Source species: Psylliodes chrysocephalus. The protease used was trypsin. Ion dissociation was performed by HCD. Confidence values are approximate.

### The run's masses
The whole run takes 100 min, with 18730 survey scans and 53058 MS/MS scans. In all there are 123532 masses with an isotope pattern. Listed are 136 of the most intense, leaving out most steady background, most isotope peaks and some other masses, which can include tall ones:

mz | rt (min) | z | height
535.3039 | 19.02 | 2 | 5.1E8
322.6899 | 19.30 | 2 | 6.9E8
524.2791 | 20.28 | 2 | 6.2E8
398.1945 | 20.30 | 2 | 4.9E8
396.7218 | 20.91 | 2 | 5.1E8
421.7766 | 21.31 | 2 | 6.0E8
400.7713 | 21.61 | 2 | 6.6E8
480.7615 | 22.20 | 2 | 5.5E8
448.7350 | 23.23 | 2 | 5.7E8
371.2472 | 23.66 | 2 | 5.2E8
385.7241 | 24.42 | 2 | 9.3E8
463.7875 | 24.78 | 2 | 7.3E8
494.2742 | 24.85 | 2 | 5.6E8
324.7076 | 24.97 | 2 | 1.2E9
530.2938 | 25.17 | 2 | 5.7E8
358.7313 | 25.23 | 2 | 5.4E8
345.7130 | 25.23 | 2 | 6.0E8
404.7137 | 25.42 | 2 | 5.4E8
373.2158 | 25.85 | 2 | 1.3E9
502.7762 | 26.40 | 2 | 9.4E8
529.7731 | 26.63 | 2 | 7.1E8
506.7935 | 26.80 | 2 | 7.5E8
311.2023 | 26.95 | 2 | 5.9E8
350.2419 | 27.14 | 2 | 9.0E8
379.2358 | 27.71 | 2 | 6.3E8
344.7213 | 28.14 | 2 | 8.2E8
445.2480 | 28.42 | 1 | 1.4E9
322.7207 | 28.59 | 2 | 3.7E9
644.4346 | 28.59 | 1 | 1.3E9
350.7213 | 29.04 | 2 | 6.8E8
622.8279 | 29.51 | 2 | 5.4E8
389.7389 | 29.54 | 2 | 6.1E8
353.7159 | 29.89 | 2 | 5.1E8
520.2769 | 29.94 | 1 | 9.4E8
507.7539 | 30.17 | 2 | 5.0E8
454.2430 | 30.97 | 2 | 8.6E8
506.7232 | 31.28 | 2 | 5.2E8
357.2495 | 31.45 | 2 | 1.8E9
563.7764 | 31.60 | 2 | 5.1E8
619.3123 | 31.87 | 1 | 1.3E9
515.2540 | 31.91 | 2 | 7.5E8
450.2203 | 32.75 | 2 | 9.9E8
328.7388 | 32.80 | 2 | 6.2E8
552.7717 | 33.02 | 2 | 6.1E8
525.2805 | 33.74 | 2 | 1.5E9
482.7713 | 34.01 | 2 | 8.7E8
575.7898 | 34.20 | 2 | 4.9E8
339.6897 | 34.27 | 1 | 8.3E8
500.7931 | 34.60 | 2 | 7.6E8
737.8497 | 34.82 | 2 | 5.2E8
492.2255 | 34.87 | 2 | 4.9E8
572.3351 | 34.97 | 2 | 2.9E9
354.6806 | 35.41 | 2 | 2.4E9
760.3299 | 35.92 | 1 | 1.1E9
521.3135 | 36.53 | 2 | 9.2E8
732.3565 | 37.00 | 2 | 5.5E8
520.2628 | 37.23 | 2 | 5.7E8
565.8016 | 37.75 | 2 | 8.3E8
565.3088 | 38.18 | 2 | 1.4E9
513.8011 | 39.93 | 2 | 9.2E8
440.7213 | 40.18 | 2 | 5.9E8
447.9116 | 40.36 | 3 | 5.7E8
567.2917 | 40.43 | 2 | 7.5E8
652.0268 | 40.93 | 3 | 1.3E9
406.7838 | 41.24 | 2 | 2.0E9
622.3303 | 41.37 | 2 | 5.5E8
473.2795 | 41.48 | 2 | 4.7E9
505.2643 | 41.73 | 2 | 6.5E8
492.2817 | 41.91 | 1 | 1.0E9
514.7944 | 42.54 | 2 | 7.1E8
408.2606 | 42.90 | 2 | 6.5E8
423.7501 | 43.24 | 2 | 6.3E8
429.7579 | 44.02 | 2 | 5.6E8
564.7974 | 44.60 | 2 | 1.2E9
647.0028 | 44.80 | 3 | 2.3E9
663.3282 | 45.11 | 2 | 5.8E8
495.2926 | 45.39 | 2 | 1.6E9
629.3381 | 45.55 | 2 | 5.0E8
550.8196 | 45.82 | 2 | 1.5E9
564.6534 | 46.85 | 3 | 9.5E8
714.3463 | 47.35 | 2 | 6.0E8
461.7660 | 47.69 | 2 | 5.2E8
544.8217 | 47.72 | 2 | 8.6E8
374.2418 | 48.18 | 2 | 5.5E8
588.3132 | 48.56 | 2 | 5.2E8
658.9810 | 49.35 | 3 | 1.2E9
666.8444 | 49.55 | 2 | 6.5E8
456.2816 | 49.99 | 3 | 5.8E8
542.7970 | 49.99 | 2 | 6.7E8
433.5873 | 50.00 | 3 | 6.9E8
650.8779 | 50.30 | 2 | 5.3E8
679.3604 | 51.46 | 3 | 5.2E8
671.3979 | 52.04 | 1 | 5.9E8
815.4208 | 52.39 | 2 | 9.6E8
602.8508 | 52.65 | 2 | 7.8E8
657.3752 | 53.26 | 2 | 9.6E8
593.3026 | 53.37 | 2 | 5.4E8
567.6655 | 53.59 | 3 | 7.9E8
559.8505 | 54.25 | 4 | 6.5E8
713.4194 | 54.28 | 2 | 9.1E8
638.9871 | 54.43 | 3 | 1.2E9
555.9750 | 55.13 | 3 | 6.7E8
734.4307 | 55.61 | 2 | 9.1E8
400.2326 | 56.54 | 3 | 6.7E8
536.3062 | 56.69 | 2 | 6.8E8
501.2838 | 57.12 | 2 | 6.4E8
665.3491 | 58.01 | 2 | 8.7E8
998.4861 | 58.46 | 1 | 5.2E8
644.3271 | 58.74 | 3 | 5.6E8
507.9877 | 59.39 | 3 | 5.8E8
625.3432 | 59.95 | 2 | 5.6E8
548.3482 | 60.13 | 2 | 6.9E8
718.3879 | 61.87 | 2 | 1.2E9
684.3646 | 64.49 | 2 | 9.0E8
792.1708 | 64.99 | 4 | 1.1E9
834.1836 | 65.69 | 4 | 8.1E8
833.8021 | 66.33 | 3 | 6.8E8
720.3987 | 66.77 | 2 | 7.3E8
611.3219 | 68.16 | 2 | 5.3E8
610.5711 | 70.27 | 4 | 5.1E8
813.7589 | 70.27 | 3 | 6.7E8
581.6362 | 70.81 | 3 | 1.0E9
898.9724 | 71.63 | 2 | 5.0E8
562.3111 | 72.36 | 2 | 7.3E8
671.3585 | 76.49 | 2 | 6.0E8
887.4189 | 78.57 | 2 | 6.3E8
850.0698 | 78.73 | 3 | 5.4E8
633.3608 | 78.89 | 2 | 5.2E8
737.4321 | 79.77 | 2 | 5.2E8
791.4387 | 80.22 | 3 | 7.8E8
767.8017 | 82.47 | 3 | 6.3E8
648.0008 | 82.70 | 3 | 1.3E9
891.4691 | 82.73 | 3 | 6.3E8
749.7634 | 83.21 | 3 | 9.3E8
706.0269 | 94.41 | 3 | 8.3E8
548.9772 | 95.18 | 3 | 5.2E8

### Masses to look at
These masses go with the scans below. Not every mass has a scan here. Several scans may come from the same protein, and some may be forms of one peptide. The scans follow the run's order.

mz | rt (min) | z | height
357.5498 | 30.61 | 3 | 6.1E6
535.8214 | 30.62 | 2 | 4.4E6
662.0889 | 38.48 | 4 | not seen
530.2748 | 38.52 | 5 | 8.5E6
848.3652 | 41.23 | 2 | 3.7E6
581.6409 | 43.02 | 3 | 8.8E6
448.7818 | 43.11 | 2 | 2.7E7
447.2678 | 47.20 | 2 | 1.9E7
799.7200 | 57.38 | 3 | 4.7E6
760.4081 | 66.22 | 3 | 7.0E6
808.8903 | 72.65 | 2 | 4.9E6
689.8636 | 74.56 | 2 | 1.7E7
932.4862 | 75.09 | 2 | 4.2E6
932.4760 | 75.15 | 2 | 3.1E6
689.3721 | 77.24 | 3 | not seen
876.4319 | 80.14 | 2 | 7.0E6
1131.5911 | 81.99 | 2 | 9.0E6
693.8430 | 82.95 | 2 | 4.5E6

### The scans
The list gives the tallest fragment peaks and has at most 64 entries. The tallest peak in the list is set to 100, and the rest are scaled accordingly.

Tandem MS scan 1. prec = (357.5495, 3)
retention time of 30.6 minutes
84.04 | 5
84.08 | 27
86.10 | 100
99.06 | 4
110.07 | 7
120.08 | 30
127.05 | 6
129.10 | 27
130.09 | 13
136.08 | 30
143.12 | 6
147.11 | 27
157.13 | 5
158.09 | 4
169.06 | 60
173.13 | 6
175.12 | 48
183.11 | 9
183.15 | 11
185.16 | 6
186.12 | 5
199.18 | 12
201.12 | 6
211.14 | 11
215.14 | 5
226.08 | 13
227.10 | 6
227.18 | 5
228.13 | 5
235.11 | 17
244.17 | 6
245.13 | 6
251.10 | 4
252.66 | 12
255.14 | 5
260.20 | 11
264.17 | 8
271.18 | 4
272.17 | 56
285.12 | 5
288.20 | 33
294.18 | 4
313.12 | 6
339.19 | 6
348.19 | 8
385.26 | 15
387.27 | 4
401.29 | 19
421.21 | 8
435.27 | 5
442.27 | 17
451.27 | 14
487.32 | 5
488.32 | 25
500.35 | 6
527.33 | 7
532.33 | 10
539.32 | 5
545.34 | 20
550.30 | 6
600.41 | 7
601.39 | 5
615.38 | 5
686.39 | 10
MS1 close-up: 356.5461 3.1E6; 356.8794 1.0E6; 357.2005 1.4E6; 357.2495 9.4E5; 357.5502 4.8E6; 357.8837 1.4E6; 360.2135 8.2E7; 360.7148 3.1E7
Ion assignments:
m/z 84.04: immonium E-H2O
m/z 84.08: immonium K-NH3
m/z 86.10: immonium L/I
m/z 120.08: immonium F
m/z 158.09: y1-NH3
m/z 175.12: y1
m/z 255.14: y2-NH3
m/z 272.17: y2
m/z 385.26: y3
m/z 442.27: b4
m/z 532.33: y4
m/z 539.32: b5
m/z 686.39: b6
Assignment: KIEAPFIPR (0.99)
Source protein: cAMP-dependent protein kinase (PSYICH_LOCUS2986, A0A9P0G7V8)

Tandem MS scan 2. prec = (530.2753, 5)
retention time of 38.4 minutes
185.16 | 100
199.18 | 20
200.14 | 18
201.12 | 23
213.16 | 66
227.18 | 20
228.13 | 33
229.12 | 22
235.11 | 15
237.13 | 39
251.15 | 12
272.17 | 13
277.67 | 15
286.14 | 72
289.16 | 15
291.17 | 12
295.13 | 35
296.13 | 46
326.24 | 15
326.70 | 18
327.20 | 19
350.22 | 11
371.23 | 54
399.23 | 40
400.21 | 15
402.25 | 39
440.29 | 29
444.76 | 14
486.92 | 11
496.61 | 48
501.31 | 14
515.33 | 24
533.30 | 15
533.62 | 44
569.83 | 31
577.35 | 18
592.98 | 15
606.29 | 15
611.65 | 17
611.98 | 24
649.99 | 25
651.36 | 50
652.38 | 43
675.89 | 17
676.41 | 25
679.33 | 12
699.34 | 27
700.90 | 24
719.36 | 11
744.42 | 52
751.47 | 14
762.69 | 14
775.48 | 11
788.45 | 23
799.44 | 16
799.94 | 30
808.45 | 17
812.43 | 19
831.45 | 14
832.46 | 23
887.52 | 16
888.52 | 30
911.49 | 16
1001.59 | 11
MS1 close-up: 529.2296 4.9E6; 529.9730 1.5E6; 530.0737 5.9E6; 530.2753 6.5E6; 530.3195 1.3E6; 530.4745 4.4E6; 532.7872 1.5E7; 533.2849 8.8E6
Ion assignments:
m/z 185.16: a2
m/z 199.18: int. IL-CO
m/z 200.14: int. IN-CO
m/z 213.16: b2
m/z 227.18: int. IL
m/z 228.13: int. IN
m/z 237.13: int. HV
m/z 251.15: int. HL
m/z 289.16: y3
m/z 326.24: b3
m/z 326.70: y6^2
m/z 327.20: int. VIN
m/z 350.22: int. LHV
m/z 402.25: y4
m/z 440.29: b4
m/z 444.76: y8^2
m/z 496.61: y13^3
m/z 501.31: y9^2
m/z 515.33: y5
m/z 569.83: y10^2
m/z 611.65: y16^3
m/z 611.98: y16^3 M+1
m/z 649.99: y17^3
m/z 651.36: y11^2
m/z 652.38: y6
m/z 700.90: y12^2
m/z 744.42: y13^2
m/z 751.47: y7
m/z 799.44: y14-H2O^2
m/z 799.94: y14-NH3^2
m/z 808.45: y14^2
m/z 888.52: y8
m/z 1001.59: y9
Assignment: LVINNGSDGC[Carbamidomethyl]QSVYHLHVHILGGR with an M+2 precursor (0.95)
Source protein: HIT domain-containing protein (PSYICH_LOCUS1204, A0A9P0CHC5)

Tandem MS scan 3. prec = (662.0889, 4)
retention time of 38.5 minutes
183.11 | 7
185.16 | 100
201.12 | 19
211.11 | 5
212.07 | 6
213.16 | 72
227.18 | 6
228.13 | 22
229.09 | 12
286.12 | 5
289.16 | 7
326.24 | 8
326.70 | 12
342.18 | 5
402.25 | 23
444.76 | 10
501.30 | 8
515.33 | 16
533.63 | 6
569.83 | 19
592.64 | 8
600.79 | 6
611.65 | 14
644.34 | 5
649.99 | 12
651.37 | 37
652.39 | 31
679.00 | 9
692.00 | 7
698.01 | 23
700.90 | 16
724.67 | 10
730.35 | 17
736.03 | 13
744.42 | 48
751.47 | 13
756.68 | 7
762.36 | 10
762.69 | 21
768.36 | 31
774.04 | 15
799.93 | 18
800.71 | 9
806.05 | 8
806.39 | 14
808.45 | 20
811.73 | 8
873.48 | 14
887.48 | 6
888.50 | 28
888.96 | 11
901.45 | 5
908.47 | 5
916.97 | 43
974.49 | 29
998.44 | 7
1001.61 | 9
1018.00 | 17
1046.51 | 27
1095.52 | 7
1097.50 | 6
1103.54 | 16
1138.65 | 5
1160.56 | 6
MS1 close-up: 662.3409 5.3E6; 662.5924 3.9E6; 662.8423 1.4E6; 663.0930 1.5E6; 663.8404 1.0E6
Ion assignments:
m/z 185.16: a2
m/z 213.16: b2
m/z 227.18: int. IL
m/z 228.13: int. IN
m/z 229.09: int. NN
m/z 286.12: int. NNG
m/z 289.16: y3
m/z 326.24: b3
m/z 326.70: y6^2
m/z 342.18: int. INN
m/z 402.25: y4
m/z 444.76: y8^2
m/z 501.30: y9^2
m/z 515.33: y5
m/z 569.83: y10^2
m/z 592.64: y15^3
m/z 611.65: y16^3
m/z 649.99: y17^3
m/z 651.37: y11^2
m/z 652.39: y6
m/z 679.00: y18^3
m/z 698.01: y19^3
m/z 700.90: y12^2
m/z 736.03: y20^3
m/z 744.42: y13^2
m/z 751.47: y7
m/z 774.04: y21^3
m/z 799.93: y14-NH3^2
m/z 808.45: y14^2
m/z 811.73: y22^3
m/z 908.47: y16-NH3^2
m/z 916.97: y16^2
m/z 974.49: y17^2
m/z 1001.61: y9
m/z 1018.00: y18^2
m/z 1046.51: y19^2
m/z 1103.54: y20^2
m/z 1138.65: y10
m/z 1160.56: y21^2
Assignment: LVINNGSDGC[Carbamidomethyl]QSVYHLHVHILGGR (0.99)
Source protein: HIT domain-containing protein (PSYICH_LOCUS1204, A0A9P0CHC5)

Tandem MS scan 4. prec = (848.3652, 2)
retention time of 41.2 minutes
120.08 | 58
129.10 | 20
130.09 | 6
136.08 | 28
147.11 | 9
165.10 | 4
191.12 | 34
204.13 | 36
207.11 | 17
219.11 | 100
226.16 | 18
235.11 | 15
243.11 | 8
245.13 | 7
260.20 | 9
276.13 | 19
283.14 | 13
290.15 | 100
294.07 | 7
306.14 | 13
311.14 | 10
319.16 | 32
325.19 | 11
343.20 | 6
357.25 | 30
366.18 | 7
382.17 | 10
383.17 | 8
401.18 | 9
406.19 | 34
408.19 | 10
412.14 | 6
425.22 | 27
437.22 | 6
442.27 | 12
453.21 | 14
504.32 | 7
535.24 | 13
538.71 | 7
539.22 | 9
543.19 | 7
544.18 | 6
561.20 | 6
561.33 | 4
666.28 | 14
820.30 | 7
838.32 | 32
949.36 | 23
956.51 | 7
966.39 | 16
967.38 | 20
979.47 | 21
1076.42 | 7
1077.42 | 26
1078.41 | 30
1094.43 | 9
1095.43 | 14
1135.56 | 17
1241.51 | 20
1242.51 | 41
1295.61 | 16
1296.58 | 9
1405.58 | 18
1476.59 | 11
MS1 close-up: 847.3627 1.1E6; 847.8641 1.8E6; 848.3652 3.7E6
Ion assignments: no ion series assigned
Assignment: unidentified
Several fragments fit a peptide of similar m/z: GTNQC[Carbamidomethyl]GVSDDASFPKL (2+, m/z 848.39): y2 260.20, y3 357.25, b4 401.18, y4 504.32, y9 979.47, y11 1135.56

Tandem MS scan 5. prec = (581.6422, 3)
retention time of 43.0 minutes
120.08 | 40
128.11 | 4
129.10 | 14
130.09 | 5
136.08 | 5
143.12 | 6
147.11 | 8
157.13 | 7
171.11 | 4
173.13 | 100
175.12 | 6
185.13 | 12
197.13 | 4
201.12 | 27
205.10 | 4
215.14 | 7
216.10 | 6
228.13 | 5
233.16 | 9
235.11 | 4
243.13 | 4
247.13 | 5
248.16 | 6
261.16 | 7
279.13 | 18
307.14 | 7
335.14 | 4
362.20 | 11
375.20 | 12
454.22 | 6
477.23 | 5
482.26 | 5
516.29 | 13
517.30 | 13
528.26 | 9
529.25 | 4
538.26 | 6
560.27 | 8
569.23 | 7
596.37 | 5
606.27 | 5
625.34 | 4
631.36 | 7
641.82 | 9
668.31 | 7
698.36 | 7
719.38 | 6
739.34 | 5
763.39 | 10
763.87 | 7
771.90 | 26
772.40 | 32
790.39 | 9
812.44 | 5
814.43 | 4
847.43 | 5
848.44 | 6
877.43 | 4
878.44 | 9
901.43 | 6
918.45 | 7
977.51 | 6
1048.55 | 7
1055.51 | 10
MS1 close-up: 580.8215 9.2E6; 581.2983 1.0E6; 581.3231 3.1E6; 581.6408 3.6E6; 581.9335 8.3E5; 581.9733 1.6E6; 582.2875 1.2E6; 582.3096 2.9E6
Ion assignments:
m/z 120.08: immonium F
m/z 129.10: y1-H2O
m/z 130.09: y1-NH3
m/z 147.11: y1
m/z 157.13: int. AL-CO
m/z 173.13: a2
m/z 185.13: int. AL
m/z 201.12: b2
m/z 215.14: int. LE-CO
m/z 216.10: int. NT
m/z 228.13: int. LN
m/z 233.16: int. FL-CO
m/z 243.13: int. LE
m/z 248.16: y2
m/z 261.16: int. FL
m/z 362.20: y3
m/z 375.20: int. FLN
m/z 477.23: y4
m/z 528.26: y9^2
m/z 606.27: y5
m/z 625.34: b11-NH3^2
m/z 641.82: y11^2
m/z 698.36: y12^2
m/z 763.39: y13-NH3^2
m/z 771.90: y13^2
m/z 772.40: y13^2 M+1
m/z 790.39: y7
m/z 901.43: y8-NH3
m/z 918.45: y8
m/z 1055.51: y9
Assignment: TVFLNLHQALEDNTK (0.99)
Source protein: Uncharacterized protein (PSYICH_LOCUS2424, A0A9P0CIP7)

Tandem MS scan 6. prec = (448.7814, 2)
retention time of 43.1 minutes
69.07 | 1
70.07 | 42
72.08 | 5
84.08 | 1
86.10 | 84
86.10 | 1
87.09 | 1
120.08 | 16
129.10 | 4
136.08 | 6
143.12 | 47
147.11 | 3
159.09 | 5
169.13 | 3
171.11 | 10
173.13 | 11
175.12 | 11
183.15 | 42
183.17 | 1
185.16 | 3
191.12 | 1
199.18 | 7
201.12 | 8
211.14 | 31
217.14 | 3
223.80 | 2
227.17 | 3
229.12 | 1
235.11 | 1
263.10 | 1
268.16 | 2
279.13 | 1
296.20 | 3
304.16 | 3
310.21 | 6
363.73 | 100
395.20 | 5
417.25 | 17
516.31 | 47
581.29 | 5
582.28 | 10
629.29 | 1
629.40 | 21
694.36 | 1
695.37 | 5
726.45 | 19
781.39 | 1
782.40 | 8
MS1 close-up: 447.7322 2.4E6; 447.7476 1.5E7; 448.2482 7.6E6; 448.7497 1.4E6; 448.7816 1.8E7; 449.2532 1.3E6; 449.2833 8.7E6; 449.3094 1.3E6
Ion assignments:
m/z 70.07: immonium P
m/z 72.08: immonium V
m/z 86.10: immonium L/I
m/z 143.12: a2
m/z 171.11: b2
m/z 175.12: y1
m/z 183.15: int. LP-CO
m/z 211.14: int. LP
m/z 268.16: b3
m/z 304.16: y2
m/z 310.21: int. PLV
m/z 363.73: y6^2
m/z 417.25: y3
m/z 516.31: y4
m/z 629.40: y5
m/z 726.45: y6
Assignment: GLPLVLER (0.99)
Source protein: Uncharacterized protein (PSYICH_LOCUS2424, A0A9P0CIP7)

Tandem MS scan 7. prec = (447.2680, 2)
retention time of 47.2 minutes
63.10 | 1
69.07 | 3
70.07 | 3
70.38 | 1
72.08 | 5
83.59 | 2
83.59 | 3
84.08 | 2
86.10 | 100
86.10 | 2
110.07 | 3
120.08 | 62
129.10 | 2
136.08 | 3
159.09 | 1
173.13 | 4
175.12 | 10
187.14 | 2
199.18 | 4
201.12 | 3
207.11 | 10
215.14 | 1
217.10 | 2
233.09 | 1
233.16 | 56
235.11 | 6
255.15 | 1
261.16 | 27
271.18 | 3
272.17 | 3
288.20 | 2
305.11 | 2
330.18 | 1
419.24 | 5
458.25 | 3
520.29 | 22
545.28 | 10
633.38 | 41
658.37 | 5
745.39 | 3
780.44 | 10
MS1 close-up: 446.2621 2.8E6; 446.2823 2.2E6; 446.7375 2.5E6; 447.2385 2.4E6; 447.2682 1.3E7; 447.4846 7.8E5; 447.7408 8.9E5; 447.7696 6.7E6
Ion assignments:
m/z 86.10: immonium L/I
m/z 120.08: immonium F
m/z 175.12: y1
m/z 187.14: int. IT-CO
m/z 215.14: int. IT
m/z 233.09: int. TM
m/z 233.16: a2
m/z 261.16: b2
m/z 271.18: y2-NH3
m/z 288.20: y2
m/z 419.24: y3
m/z 520.29: y4
m/z 633.38: y5
m/z 780.44: y6
Assignment: IFITMIR (0.99)
Source protein: Uncharacterized protein (PSYICH_LOCUS2424, A0A9P0CIP7)

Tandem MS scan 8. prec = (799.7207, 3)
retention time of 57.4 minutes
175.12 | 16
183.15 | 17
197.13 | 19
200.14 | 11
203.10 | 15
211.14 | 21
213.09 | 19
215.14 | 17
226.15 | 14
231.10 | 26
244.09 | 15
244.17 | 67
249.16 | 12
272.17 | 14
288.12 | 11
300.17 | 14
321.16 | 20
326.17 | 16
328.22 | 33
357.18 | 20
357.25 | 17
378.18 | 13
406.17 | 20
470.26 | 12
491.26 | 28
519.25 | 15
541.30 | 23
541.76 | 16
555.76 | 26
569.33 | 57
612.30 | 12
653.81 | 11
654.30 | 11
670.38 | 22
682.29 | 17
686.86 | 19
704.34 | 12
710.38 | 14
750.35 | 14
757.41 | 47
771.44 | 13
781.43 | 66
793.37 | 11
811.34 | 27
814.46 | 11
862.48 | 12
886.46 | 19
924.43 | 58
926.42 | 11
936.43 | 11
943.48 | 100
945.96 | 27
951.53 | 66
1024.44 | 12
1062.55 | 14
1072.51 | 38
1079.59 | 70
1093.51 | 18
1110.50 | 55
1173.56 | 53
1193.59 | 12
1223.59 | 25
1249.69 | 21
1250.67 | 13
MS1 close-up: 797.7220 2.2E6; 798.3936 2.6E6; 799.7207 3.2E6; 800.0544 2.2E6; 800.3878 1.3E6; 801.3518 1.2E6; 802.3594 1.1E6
Ion assignments: no ion series assigned
Assignment: no confident match

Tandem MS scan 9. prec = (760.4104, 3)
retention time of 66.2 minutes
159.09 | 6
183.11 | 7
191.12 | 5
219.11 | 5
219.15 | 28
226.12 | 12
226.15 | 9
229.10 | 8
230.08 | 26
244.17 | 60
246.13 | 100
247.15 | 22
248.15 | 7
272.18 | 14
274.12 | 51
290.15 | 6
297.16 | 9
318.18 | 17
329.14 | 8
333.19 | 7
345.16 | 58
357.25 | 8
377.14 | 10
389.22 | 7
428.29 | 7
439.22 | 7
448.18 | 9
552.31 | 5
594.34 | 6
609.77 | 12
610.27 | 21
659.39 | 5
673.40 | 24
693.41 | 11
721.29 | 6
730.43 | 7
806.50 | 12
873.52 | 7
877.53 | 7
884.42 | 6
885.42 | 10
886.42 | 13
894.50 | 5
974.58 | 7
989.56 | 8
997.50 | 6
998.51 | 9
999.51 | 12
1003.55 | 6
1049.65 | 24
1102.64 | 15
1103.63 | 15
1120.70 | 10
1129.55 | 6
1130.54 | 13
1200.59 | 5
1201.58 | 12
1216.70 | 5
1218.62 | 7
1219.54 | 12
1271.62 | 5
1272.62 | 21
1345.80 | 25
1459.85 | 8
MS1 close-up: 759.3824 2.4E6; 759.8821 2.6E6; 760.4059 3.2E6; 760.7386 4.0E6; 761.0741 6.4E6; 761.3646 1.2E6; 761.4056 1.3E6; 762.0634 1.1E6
Ion assignments:
m/z 191.12: int. AF-CO
m/z 219.11: int. AF
m/z 226.12: int. PQ
m/z 226.15: y2-H2O
m/z 230.08: int. ND
m/z 244.17: y2
m/z 246.13: a2
m/z 274.12: b2
m/z 297.16: int. PQA
m/z 329.14: int. NDV
m/z 345.16: b3
m/z 357.25: y3
m/z 377.14: int. FND
m/z 594.34: int. PVHFL
m/z 673.40: y12^2
m/z 693.41: int. PVHFLV
m/z 721.29: b6
m/z 730.43: y13^2
m/z 894.50: y16^2
m/z 1003.55: y18^2
m/z 1049.65: y9
m/z 1120.70: y10
m/z 1345.80: y12
m/z 1459.85: y13
Assignment: C[Carbamidomethyl]LAFNDVNPQAPVHFLVIPK (0.90)
Source protein: HIT domain-containing protein (PSYICH_LOCUS1204, A0A9P0CHC5)

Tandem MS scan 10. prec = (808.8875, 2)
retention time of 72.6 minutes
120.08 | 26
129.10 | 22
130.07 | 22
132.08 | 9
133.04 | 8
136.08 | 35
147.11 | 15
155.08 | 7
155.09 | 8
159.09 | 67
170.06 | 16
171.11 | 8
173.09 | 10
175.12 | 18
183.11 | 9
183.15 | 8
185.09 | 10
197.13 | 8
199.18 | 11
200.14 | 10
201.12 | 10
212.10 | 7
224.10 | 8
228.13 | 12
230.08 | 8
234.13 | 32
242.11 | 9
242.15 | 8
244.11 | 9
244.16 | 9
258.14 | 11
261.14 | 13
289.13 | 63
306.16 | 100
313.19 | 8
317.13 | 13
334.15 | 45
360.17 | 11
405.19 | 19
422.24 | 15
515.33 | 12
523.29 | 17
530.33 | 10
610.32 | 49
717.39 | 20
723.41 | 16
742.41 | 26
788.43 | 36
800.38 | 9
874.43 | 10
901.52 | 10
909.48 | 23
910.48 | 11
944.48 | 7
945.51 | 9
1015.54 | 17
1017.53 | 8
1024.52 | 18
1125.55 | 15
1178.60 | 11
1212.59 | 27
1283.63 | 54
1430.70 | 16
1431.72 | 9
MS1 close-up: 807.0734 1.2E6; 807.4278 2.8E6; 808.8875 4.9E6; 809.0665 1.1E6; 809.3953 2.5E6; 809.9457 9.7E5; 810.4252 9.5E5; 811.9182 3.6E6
Ion assignments:
m/z 120.08: immonium F
m/z 129.10: y1-H2O
m/z 147.11: y1
m/z 159.09: immonium W
m/z 183.11: int. IS-H2O
m/z 201.12: int. IS
m/z 258.14: y2-NH3
m/z 306.16: a2
m/z 334.15: b2
m/z 405.19: b3
m/z 422.24: y3
m/z 523.29: y4
m/z 610.32: y5
m/z 723.41: y6
m/z 800.38: p-NH3^2
m/z 909.48: y7
m/z 1024.52: y8
m/z 1125.55: y9
m/z 1212.59: y10
m/z 1283.63: y11
m/z 1430.70: y12
Assignment: WFASTDWISTFQK (0.99)
Source protein: cAMP-dependent protein kinase (PSYICH_LOCUS2986, A0A9P0G7V8)

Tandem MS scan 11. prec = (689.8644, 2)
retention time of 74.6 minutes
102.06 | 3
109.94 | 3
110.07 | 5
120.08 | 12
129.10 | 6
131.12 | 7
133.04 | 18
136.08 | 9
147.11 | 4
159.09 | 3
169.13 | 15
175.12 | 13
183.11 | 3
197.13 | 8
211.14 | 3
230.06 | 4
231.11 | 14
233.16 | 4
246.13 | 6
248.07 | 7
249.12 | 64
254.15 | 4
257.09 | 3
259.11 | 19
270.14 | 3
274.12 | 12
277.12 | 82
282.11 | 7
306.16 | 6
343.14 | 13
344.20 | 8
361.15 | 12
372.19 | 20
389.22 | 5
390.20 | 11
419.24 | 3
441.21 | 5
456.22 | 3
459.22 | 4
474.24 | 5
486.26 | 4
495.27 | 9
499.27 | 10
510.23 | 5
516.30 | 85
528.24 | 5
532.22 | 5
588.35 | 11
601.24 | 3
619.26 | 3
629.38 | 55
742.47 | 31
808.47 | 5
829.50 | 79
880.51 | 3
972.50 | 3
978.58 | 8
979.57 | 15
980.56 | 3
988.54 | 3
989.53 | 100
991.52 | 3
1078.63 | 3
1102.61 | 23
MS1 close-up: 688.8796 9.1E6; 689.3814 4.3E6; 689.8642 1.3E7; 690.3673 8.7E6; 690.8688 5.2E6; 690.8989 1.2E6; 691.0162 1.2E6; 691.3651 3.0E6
Ion assignments:
m/z 102.06: a1
m/z 120.08: immonium F
m/z 133.04: immonium C(cam)
m/z 175.12: y1
m/z 211.14: int. LP
m/z 230.06: int. C[Carbamidomethyl]S-H2O
m/z 246.13: int. IC[Carbamidomethyl]-CO
m/z 248.07: int. C[Carbamidomethyl]S
m/z 249.12: a2
m/z 259.11: b2-H2O
m/z 274.12: int. IC[Carbamidomethyl]
m/z 277.12: b2
m/z 306.16: y2
m/z 343.14: int. IC[Carbamidomethyl]S-H2O
m/z 361.15: int. IC[Carbamidomethyl]S
m/z 372.19: b3-H2O
m/z 390.20: b3
m/z 474.24: int. IC[Carbamidomethyl]SI
m/z 486.26: y8-H2O^2
m/z 495.27: y8^2
m/z 499.27: y4-NH3
m/z 516.30: y4
m/z 532.22: b4-H2O
m/z 619.26: b5-H2O
m/z 629.38: y5
m/z 742.47: y6
m/z 829.50: y7
m/z 972.50: y8-NH3
m/z 989.53: y8
m/z 1102.61: y9
Assignment: EFIC[Carbamidomethyl]SILPIMR (0.99)
Source protein: Uncharacterized protein (PSYICH_LOCUS2424, A0A9P0CIP7)

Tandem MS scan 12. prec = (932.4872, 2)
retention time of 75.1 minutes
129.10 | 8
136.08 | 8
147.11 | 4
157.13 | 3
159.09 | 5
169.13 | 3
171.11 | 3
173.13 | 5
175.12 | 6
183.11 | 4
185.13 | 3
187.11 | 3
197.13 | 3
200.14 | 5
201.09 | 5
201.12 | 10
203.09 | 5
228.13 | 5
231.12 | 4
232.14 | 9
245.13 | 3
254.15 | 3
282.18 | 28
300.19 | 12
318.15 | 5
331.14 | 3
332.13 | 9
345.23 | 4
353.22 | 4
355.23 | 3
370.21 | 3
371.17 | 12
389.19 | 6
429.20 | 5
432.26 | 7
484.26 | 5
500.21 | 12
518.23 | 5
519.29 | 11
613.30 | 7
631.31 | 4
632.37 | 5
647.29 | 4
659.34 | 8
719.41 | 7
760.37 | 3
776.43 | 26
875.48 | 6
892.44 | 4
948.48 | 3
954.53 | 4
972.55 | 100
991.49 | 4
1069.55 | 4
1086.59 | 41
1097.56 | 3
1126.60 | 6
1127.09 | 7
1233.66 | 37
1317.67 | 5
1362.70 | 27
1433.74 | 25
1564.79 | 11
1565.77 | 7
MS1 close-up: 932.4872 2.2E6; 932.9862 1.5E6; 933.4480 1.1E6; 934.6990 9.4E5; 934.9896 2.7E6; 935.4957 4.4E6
Ion assignments:
m/z 169.13: int. PV-CO
m/z 171.11: int. LG
m/z 173.13: a2
m/z 175.12: y1
m/z 183.11: b2-H2O
m/z 187.11: int. SV
m/z 197.13: int. PV
m/z 201.09: int. AE
m/z 201.12: b2
m/z 203.09: int. MA
m/z 231.12: int. VM
m/z 232.14: y2
m/z 254.15: int. PVG
m/z 282.18: b3-H2O
m/z 300.19: b3
m/z 318.15: int. SVM
m/z 332.13: int. MAE
m/z 345.23: y3
m/z 389.19: int. SVMA
m/z 432.26: y4
m/z 484.26: b5-H2O
m/z 519.29: y5
m/z 613.30: b6-H2O
m/z 631.31: b6
m/z 632.37: y6
m/z 719.41: y7
m/z 760.37: b7-H2O
m/z 776.43: y8
m/z 892.44: b8
m/z 954.53: y10-H2O
m/z 972.55: y10
m/z 1069.55: y11-NH3
m/z 1086.59: y11
m/z 1233.66: y12
m/z 1362.70: y13
m/z 1433.74: y14
m/z 1564.79: y15
Assignment: LSVMAEFNPVGSLSSLGR (0.99)
Source protein: Major facilitator superfamily associated domain-containing protein (PSYICH_LOCUS11022, A0A9P0D4R8)

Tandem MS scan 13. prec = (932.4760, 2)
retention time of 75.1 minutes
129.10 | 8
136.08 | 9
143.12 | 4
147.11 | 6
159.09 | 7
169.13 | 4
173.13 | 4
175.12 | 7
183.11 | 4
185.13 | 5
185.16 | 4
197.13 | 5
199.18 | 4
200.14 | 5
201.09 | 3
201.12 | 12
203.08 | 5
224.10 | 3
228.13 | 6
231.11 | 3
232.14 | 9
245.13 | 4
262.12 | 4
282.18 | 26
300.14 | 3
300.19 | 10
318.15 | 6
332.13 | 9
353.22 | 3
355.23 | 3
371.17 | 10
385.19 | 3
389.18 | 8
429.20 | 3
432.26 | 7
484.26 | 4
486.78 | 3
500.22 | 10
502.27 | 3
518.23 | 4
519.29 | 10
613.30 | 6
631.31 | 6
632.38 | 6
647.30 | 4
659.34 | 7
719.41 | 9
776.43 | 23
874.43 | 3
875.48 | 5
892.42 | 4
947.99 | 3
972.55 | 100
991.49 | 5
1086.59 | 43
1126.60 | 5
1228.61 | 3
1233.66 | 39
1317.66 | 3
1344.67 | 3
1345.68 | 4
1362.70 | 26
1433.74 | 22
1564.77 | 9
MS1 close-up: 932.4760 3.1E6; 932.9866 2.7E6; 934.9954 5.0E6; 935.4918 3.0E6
Same precursor as scan 12 and at about the same time. Shared peaks include scan 12's y7, y8, y10, y11, y12, y13, y14 and y15.
Ion assignments:
m/z 169.13: int. PV-CO
m/z 173.13: a2
m/z 175.12: y1
m/z 183.11: b2-H2O
m/z 197.13: int. PV
m/z 201.09: int. AE
m/z 201.12: b2
m/z 203.08: int. MA
m/z 231.11: int. VM
m/z 232.14: y2
m/z 262.12: int. FN
m/z 282.18: b3-H2O
m/z 300.14: int. SVM-H2O
m/z 300.19: b3
m/z 318.15: int. SVM
m/z 332.13: int. MAE
m/z 389.18: int. SVMA
m/z 432.26: y4
m/z 484.26: b5-H2O
m/z 486.78: y10^2
m/z 502.27: b5
m/z 519.29: y5
m/z 613.30: b6-H2O
m/z 631.31: b6
m/z 632.38: y6
m/z 719.41: y7
m/z 776.43: y8
m/z 874.43: b8-H2O
m/z 875.48: y9
m/z 892.42: b8
m/z 972.55: y10
m/z 1086.59: y11
m/z 1233.66: y12
m/z 1344.67: y13-H2O
m/z 1345.68: b13
m/z 1362.70: y13
m/z 1433.74: y14
m/z 1564.77: y15
Assignment: LSVMAEFNPVGSLSSLGR (0.90)
Source protein: Major facilitator superfamily associated domain-containing protein (PSYICH_LOCUS11022, A0A9P0D4R8)

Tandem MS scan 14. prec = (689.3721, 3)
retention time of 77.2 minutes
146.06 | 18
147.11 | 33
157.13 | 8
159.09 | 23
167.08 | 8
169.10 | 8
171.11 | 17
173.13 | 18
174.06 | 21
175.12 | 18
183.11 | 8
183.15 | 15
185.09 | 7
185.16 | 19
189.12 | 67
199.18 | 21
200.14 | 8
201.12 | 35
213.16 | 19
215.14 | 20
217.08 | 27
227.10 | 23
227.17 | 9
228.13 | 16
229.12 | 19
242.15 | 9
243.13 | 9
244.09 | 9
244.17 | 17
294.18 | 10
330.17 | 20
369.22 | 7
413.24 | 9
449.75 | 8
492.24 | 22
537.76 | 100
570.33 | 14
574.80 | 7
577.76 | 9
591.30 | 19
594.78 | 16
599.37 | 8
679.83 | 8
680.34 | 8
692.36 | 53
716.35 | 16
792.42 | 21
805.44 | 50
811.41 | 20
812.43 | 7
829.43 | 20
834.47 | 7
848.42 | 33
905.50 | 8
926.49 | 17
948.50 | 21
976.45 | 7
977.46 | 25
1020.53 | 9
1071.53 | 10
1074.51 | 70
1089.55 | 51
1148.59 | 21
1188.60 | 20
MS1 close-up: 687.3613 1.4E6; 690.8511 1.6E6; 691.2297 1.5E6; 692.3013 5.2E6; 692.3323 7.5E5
Ion assignments:
m/z 175.12: y1
m/z 215.14: a2
m/z 243.13: b2
m/z 413.24: int. DAIL
m/z 492.24: y4
m/z 574.80: b10^2
m/z 591.30: y5
m/z 692.36: y6
m/z 792.42: b7
m/z 805.44: y7
m/z 905.50: b8
m/z 1020.53: b9
m/z 1148.59: b10
Assignment: IELHDAILDQLLTVTSER (0.90)
Source protein: Uncharacterized protein (PSYICH_LOCUS4537, A0A9P0CN91)

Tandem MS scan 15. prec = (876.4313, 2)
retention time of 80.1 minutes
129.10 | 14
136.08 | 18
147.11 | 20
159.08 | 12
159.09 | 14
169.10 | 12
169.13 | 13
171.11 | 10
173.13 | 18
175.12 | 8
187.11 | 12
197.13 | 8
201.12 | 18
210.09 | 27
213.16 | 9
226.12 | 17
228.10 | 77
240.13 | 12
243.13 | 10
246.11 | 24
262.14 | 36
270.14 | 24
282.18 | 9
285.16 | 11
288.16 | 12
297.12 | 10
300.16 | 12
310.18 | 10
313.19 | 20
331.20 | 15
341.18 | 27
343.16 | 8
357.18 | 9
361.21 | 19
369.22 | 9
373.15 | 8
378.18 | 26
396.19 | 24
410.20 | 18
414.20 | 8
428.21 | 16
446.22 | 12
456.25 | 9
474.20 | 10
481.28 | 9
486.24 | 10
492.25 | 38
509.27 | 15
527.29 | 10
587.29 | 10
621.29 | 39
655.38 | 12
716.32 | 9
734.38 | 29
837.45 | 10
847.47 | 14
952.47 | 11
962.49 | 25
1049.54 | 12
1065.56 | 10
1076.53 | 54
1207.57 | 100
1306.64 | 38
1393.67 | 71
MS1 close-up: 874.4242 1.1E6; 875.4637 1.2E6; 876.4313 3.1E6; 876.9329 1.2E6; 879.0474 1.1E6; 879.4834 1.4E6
Ion assignments:
m/z 129.10: y1-H2O
m/z 147.11: y1
m/z 159.08: b2
m/z 169.10: int. SV-H2O
m/z 173.13: int. SL-CO
m/z 187.11: int. SV
m/z 201.12: int. SL
m/z 228.10: b3-H2O
m/z 243.13: int. IE
m/z 246.11: b3
m/z 262.14: y2
m/z 270.14: int. SSL-H2O
m/z 288.16: int. SSL
m/z 341.18: b4-H2O
m/z 343.16: int. NDI
m/z 361.21: y3
m/z 428.21: b5-H2O
m/z 446.22: b5
m/z 456.25: int. NDII
m/z 492.25: y4
m/z 527.29: b6-H2O
m/z 621.29: y5
m/z 734.38: y6
m/z 962.49: y8
m/z 1076.53: y9
m/z 1207.57: y10
m/z 1306.64: y11
m/z 1393.67: y12
Assignment: ASSLSVMNDIIEMVDK (0.99)
Source protein: Uncharacterized protein (PSYICH_LOCUS2424, A0A9P0CIP7)

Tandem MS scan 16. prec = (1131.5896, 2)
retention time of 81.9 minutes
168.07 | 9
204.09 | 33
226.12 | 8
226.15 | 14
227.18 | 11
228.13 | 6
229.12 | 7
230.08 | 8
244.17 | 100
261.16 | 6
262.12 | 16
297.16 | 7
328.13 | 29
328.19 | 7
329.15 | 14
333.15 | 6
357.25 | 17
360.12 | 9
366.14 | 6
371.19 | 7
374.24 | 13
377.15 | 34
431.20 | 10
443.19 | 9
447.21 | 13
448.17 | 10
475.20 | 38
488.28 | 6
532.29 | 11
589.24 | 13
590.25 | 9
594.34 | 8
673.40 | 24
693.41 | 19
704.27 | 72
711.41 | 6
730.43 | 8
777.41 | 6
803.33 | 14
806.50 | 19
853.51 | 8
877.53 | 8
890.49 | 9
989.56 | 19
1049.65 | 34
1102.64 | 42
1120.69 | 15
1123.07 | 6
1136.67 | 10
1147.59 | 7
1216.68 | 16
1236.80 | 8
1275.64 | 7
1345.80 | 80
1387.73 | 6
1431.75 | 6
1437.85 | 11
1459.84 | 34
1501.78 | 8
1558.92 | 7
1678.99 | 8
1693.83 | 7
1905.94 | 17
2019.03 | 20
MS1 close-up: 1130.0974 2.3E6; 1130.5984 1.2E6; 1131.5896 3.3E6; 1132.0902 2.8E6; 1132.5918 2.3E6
Compared with scan 9, the neutral mass is about 17.04 Da lighter. Recurring here: scan 9's y2, y3, y9, y10, y12, y12^2, y13 and y13^2.
Ion assignments:
m/z 226.12: int. PQ
m/z 226.15: y2-H2O
m/z 230.08: int. ND
m/z 244.17: y2
m/z 261.16: int. FL
m/z 262.12: int. FN
m/z 297.16: int. PQA
m/z 328.13: b3
m/z 329.15: int. NDV
m/z 333.15: int. AFN
m/z 357.25: y3
m/z 377.15: int. FND
m/z 443.19: int. NDVN
m/z 447.21: a4
m/z 475.20: b4
m/z 589.24: b5
m/z 594.34: int. PVHFL
m/z 673.40: y12^2
m/z 693.41: int. PVHFLV
m/z 704.27: b6
m/z 730.43: y13^2
m/z 803.33: b7
m/z 1049.65: y9
m/z 1120.69: y10
m/z 1123.07: p-NH3^2
m/z 1345.80: y12
m/z 1459.84: y13
m/z 1558.92: y14
m/z 1905.94: b17
m/z 2019.03: b18
Assignment: C[Pyro-carbamidomethyl]LAFNDVNPQAPVHFLVIPK (0.70)
Source protein: HIT domain-containing protein (PSYICH_LOCUS1204, A0A9P0CHC5), if the peptide is right

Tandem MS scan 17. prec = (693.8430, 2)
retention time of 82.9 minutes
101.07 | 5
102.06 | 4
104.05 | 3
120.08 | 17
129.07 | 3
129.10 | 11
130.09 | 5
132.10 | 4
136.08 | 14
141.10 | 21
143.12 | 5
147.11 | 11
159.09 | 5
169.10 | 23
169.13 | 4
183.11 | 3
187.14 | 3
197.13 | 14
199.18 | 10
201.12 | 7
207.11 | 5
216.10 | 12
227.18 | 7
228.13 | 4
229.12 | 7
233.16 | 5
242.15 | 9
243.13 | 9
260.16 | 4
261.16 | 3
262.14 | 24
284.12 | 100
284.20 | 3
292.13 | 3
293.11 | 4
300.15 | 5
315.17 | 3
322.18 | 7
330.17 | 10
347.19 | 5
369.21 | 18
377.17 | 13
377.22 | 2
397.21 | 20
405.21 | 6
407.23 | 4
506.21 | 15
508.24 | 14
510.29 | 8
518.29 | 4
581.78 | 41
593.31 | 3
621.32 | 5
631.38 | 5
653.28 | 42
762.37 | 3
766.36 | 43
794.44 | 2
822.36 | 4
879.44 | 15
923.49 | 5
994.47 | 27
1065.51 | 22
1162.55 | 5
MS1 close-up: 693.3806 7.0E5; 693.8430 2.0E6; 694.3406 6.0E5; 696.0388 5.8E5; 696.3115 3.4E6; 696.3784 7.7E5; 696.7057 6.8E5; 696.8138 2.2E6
Ion assignments:
m/z 101.07: immonium Q
m/z 102.06: immonium E
m/z 120.08: immonium F
m/z 129.10: y1-H2O
m/z 130.09: y1-NH3
m/z 141.10: int. PA-CO
m/z 147.11: y1
m/z 169.10: int. PA
m/z 197.13: a2
m/z 199.18: int. II-CO
m/z 201.12: int. DI-CO
m/z 207.11: b2-H2O
m/z 227.18: int. II
m/z 229.12: int. DI
m/z 233.16: int. IF-CO
m/z 261.16: int. IF
m/z 262.14: y2
m/z 284.12: int. PAD
m/z 300.15: int. ADI
m/z 322.18: b3
m/z 377.17: y3
m/z 397.21: int. IPAD
m/z 506.21: y4
m/z 508.24: b5
m/z 510.29: int. PADII
m/z 581.78: y10^2
m/z 621.32: b6
m/z 653.28: y5
m/z 766.36: y6
m/z 879.44: y7
m/z 994.47: y8
m/z 1065.51: y9
Assignment: [Gln->pyro-Glu]-QIPADIIFEDDK (0.99)
Source protein: HIT domain-containing protein (PSYICH_LOCUS1204, A0A9P0CHC5)

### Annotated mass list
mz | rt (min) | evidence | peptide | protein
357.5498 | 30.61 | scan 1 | KIEAPFIPR | cAMP-dependent protein kinase (A0A9P0G7V8)
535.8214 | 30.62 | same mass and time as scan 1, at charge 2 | KIEAPFIPR | cAMP-dependent protein kinase (A0A9P0G7V8)
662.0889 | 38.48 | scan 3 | LVINNGSDGC[Carbamidomethyl]QSVYHLHVHILGGR | HIT domain-containing protein (A0A9P0CHC5)
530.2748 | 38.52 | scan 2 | LVINNGSDGC[Carbamidomethyl]QSVYHLHVHILGGR with an M+2 precursor | HIT domain-containing protein (A0A9P0CHC5)
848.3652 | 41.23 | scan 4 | unknown | -
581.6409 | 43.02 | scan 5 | TVFLNLHQALEDNTK | Uncharacterized protein (A0A9P0CIP7)
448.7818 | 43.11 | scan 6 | GLPLVLER | Uncharacterized protein (A0A9P0CIP7)
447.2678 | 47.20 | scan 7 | IFITMIR | Uncharacterized protein (A0A9P0CIP7)
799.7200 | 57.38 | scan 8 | unknown | -
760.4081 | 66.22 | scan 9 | C[Carbamidomethyl]LAFNDVNPQAPVHFLVIPK | HIT domain-containing protein (A0A9P0CHC5)
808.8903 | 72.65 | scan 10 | WFASTDWISTFQK | cAMP-dependent protein kinase (A0A9P0G7V8)
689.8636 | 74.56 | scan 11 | EFIC[Carbamidomethyl]SILPIMR | Uncharacterized protein (A0A9P0CIP7)
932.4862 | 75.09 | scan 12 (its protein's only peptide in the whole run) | LSVMAEFNPVGSLSSLGR | Major facilitator superfamily associated domain-containing protein (A0A9P0D4R8) (rests on one peptide)
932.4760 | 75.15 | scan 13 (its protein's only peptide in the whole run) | LSVMAEFNPVGSLSSLGR | Major facilitator superfamily associated domain-containing protein (A0A9P0D4R8) (rests on one peptide)
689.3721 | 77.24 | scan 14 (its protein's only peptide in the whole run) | IELHDAILDQLLTVTSER | Uncharacterized protein (A0A9P0CN91) (rests on one peptide)
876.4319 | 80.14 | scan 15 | ASSLSVMNDIIEMVDK | Uncharacterized protein (A0A9P0CIP7)
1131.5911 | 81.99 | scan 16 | C[Pyro-carbamidomethyl]LAFNDVNPQAPVHFLVIPK (uncertain) | HIT domain-containing protein (A0A9P0CHC5), if the peptide is right
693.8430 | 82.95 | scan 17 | [Gln->pyro-Glu]-QIPADIIFEDDK | HIT domain-containing protein (A0A9P0CHC5)

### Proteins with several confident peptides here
- Scans 1 and 10: 2 peptides of cAMP-dependent protein kinase (PSYICH_LOCUS2986, A0A9P0G7V8). These scans cover residues 299-320 of its 353 residues.
- Scans 2, 3, 9 and 17: 3 peptides of HIT domain-containing protein (PSYICH_LOCUS1204, A0A9P0CHC5). These scans cover residues 61-92 and 130-153 of its 160 residues. Scan 16 may belong here too.
- Scans 5, 6, 7, 11 and 15: 5 peptides of Uncharacterized protein (PSYICH_LOCUS2424, A0A9P0CIP7). These scans cover residues 42-57, 119-133, 180-190 and 208-222 of its 233 residues.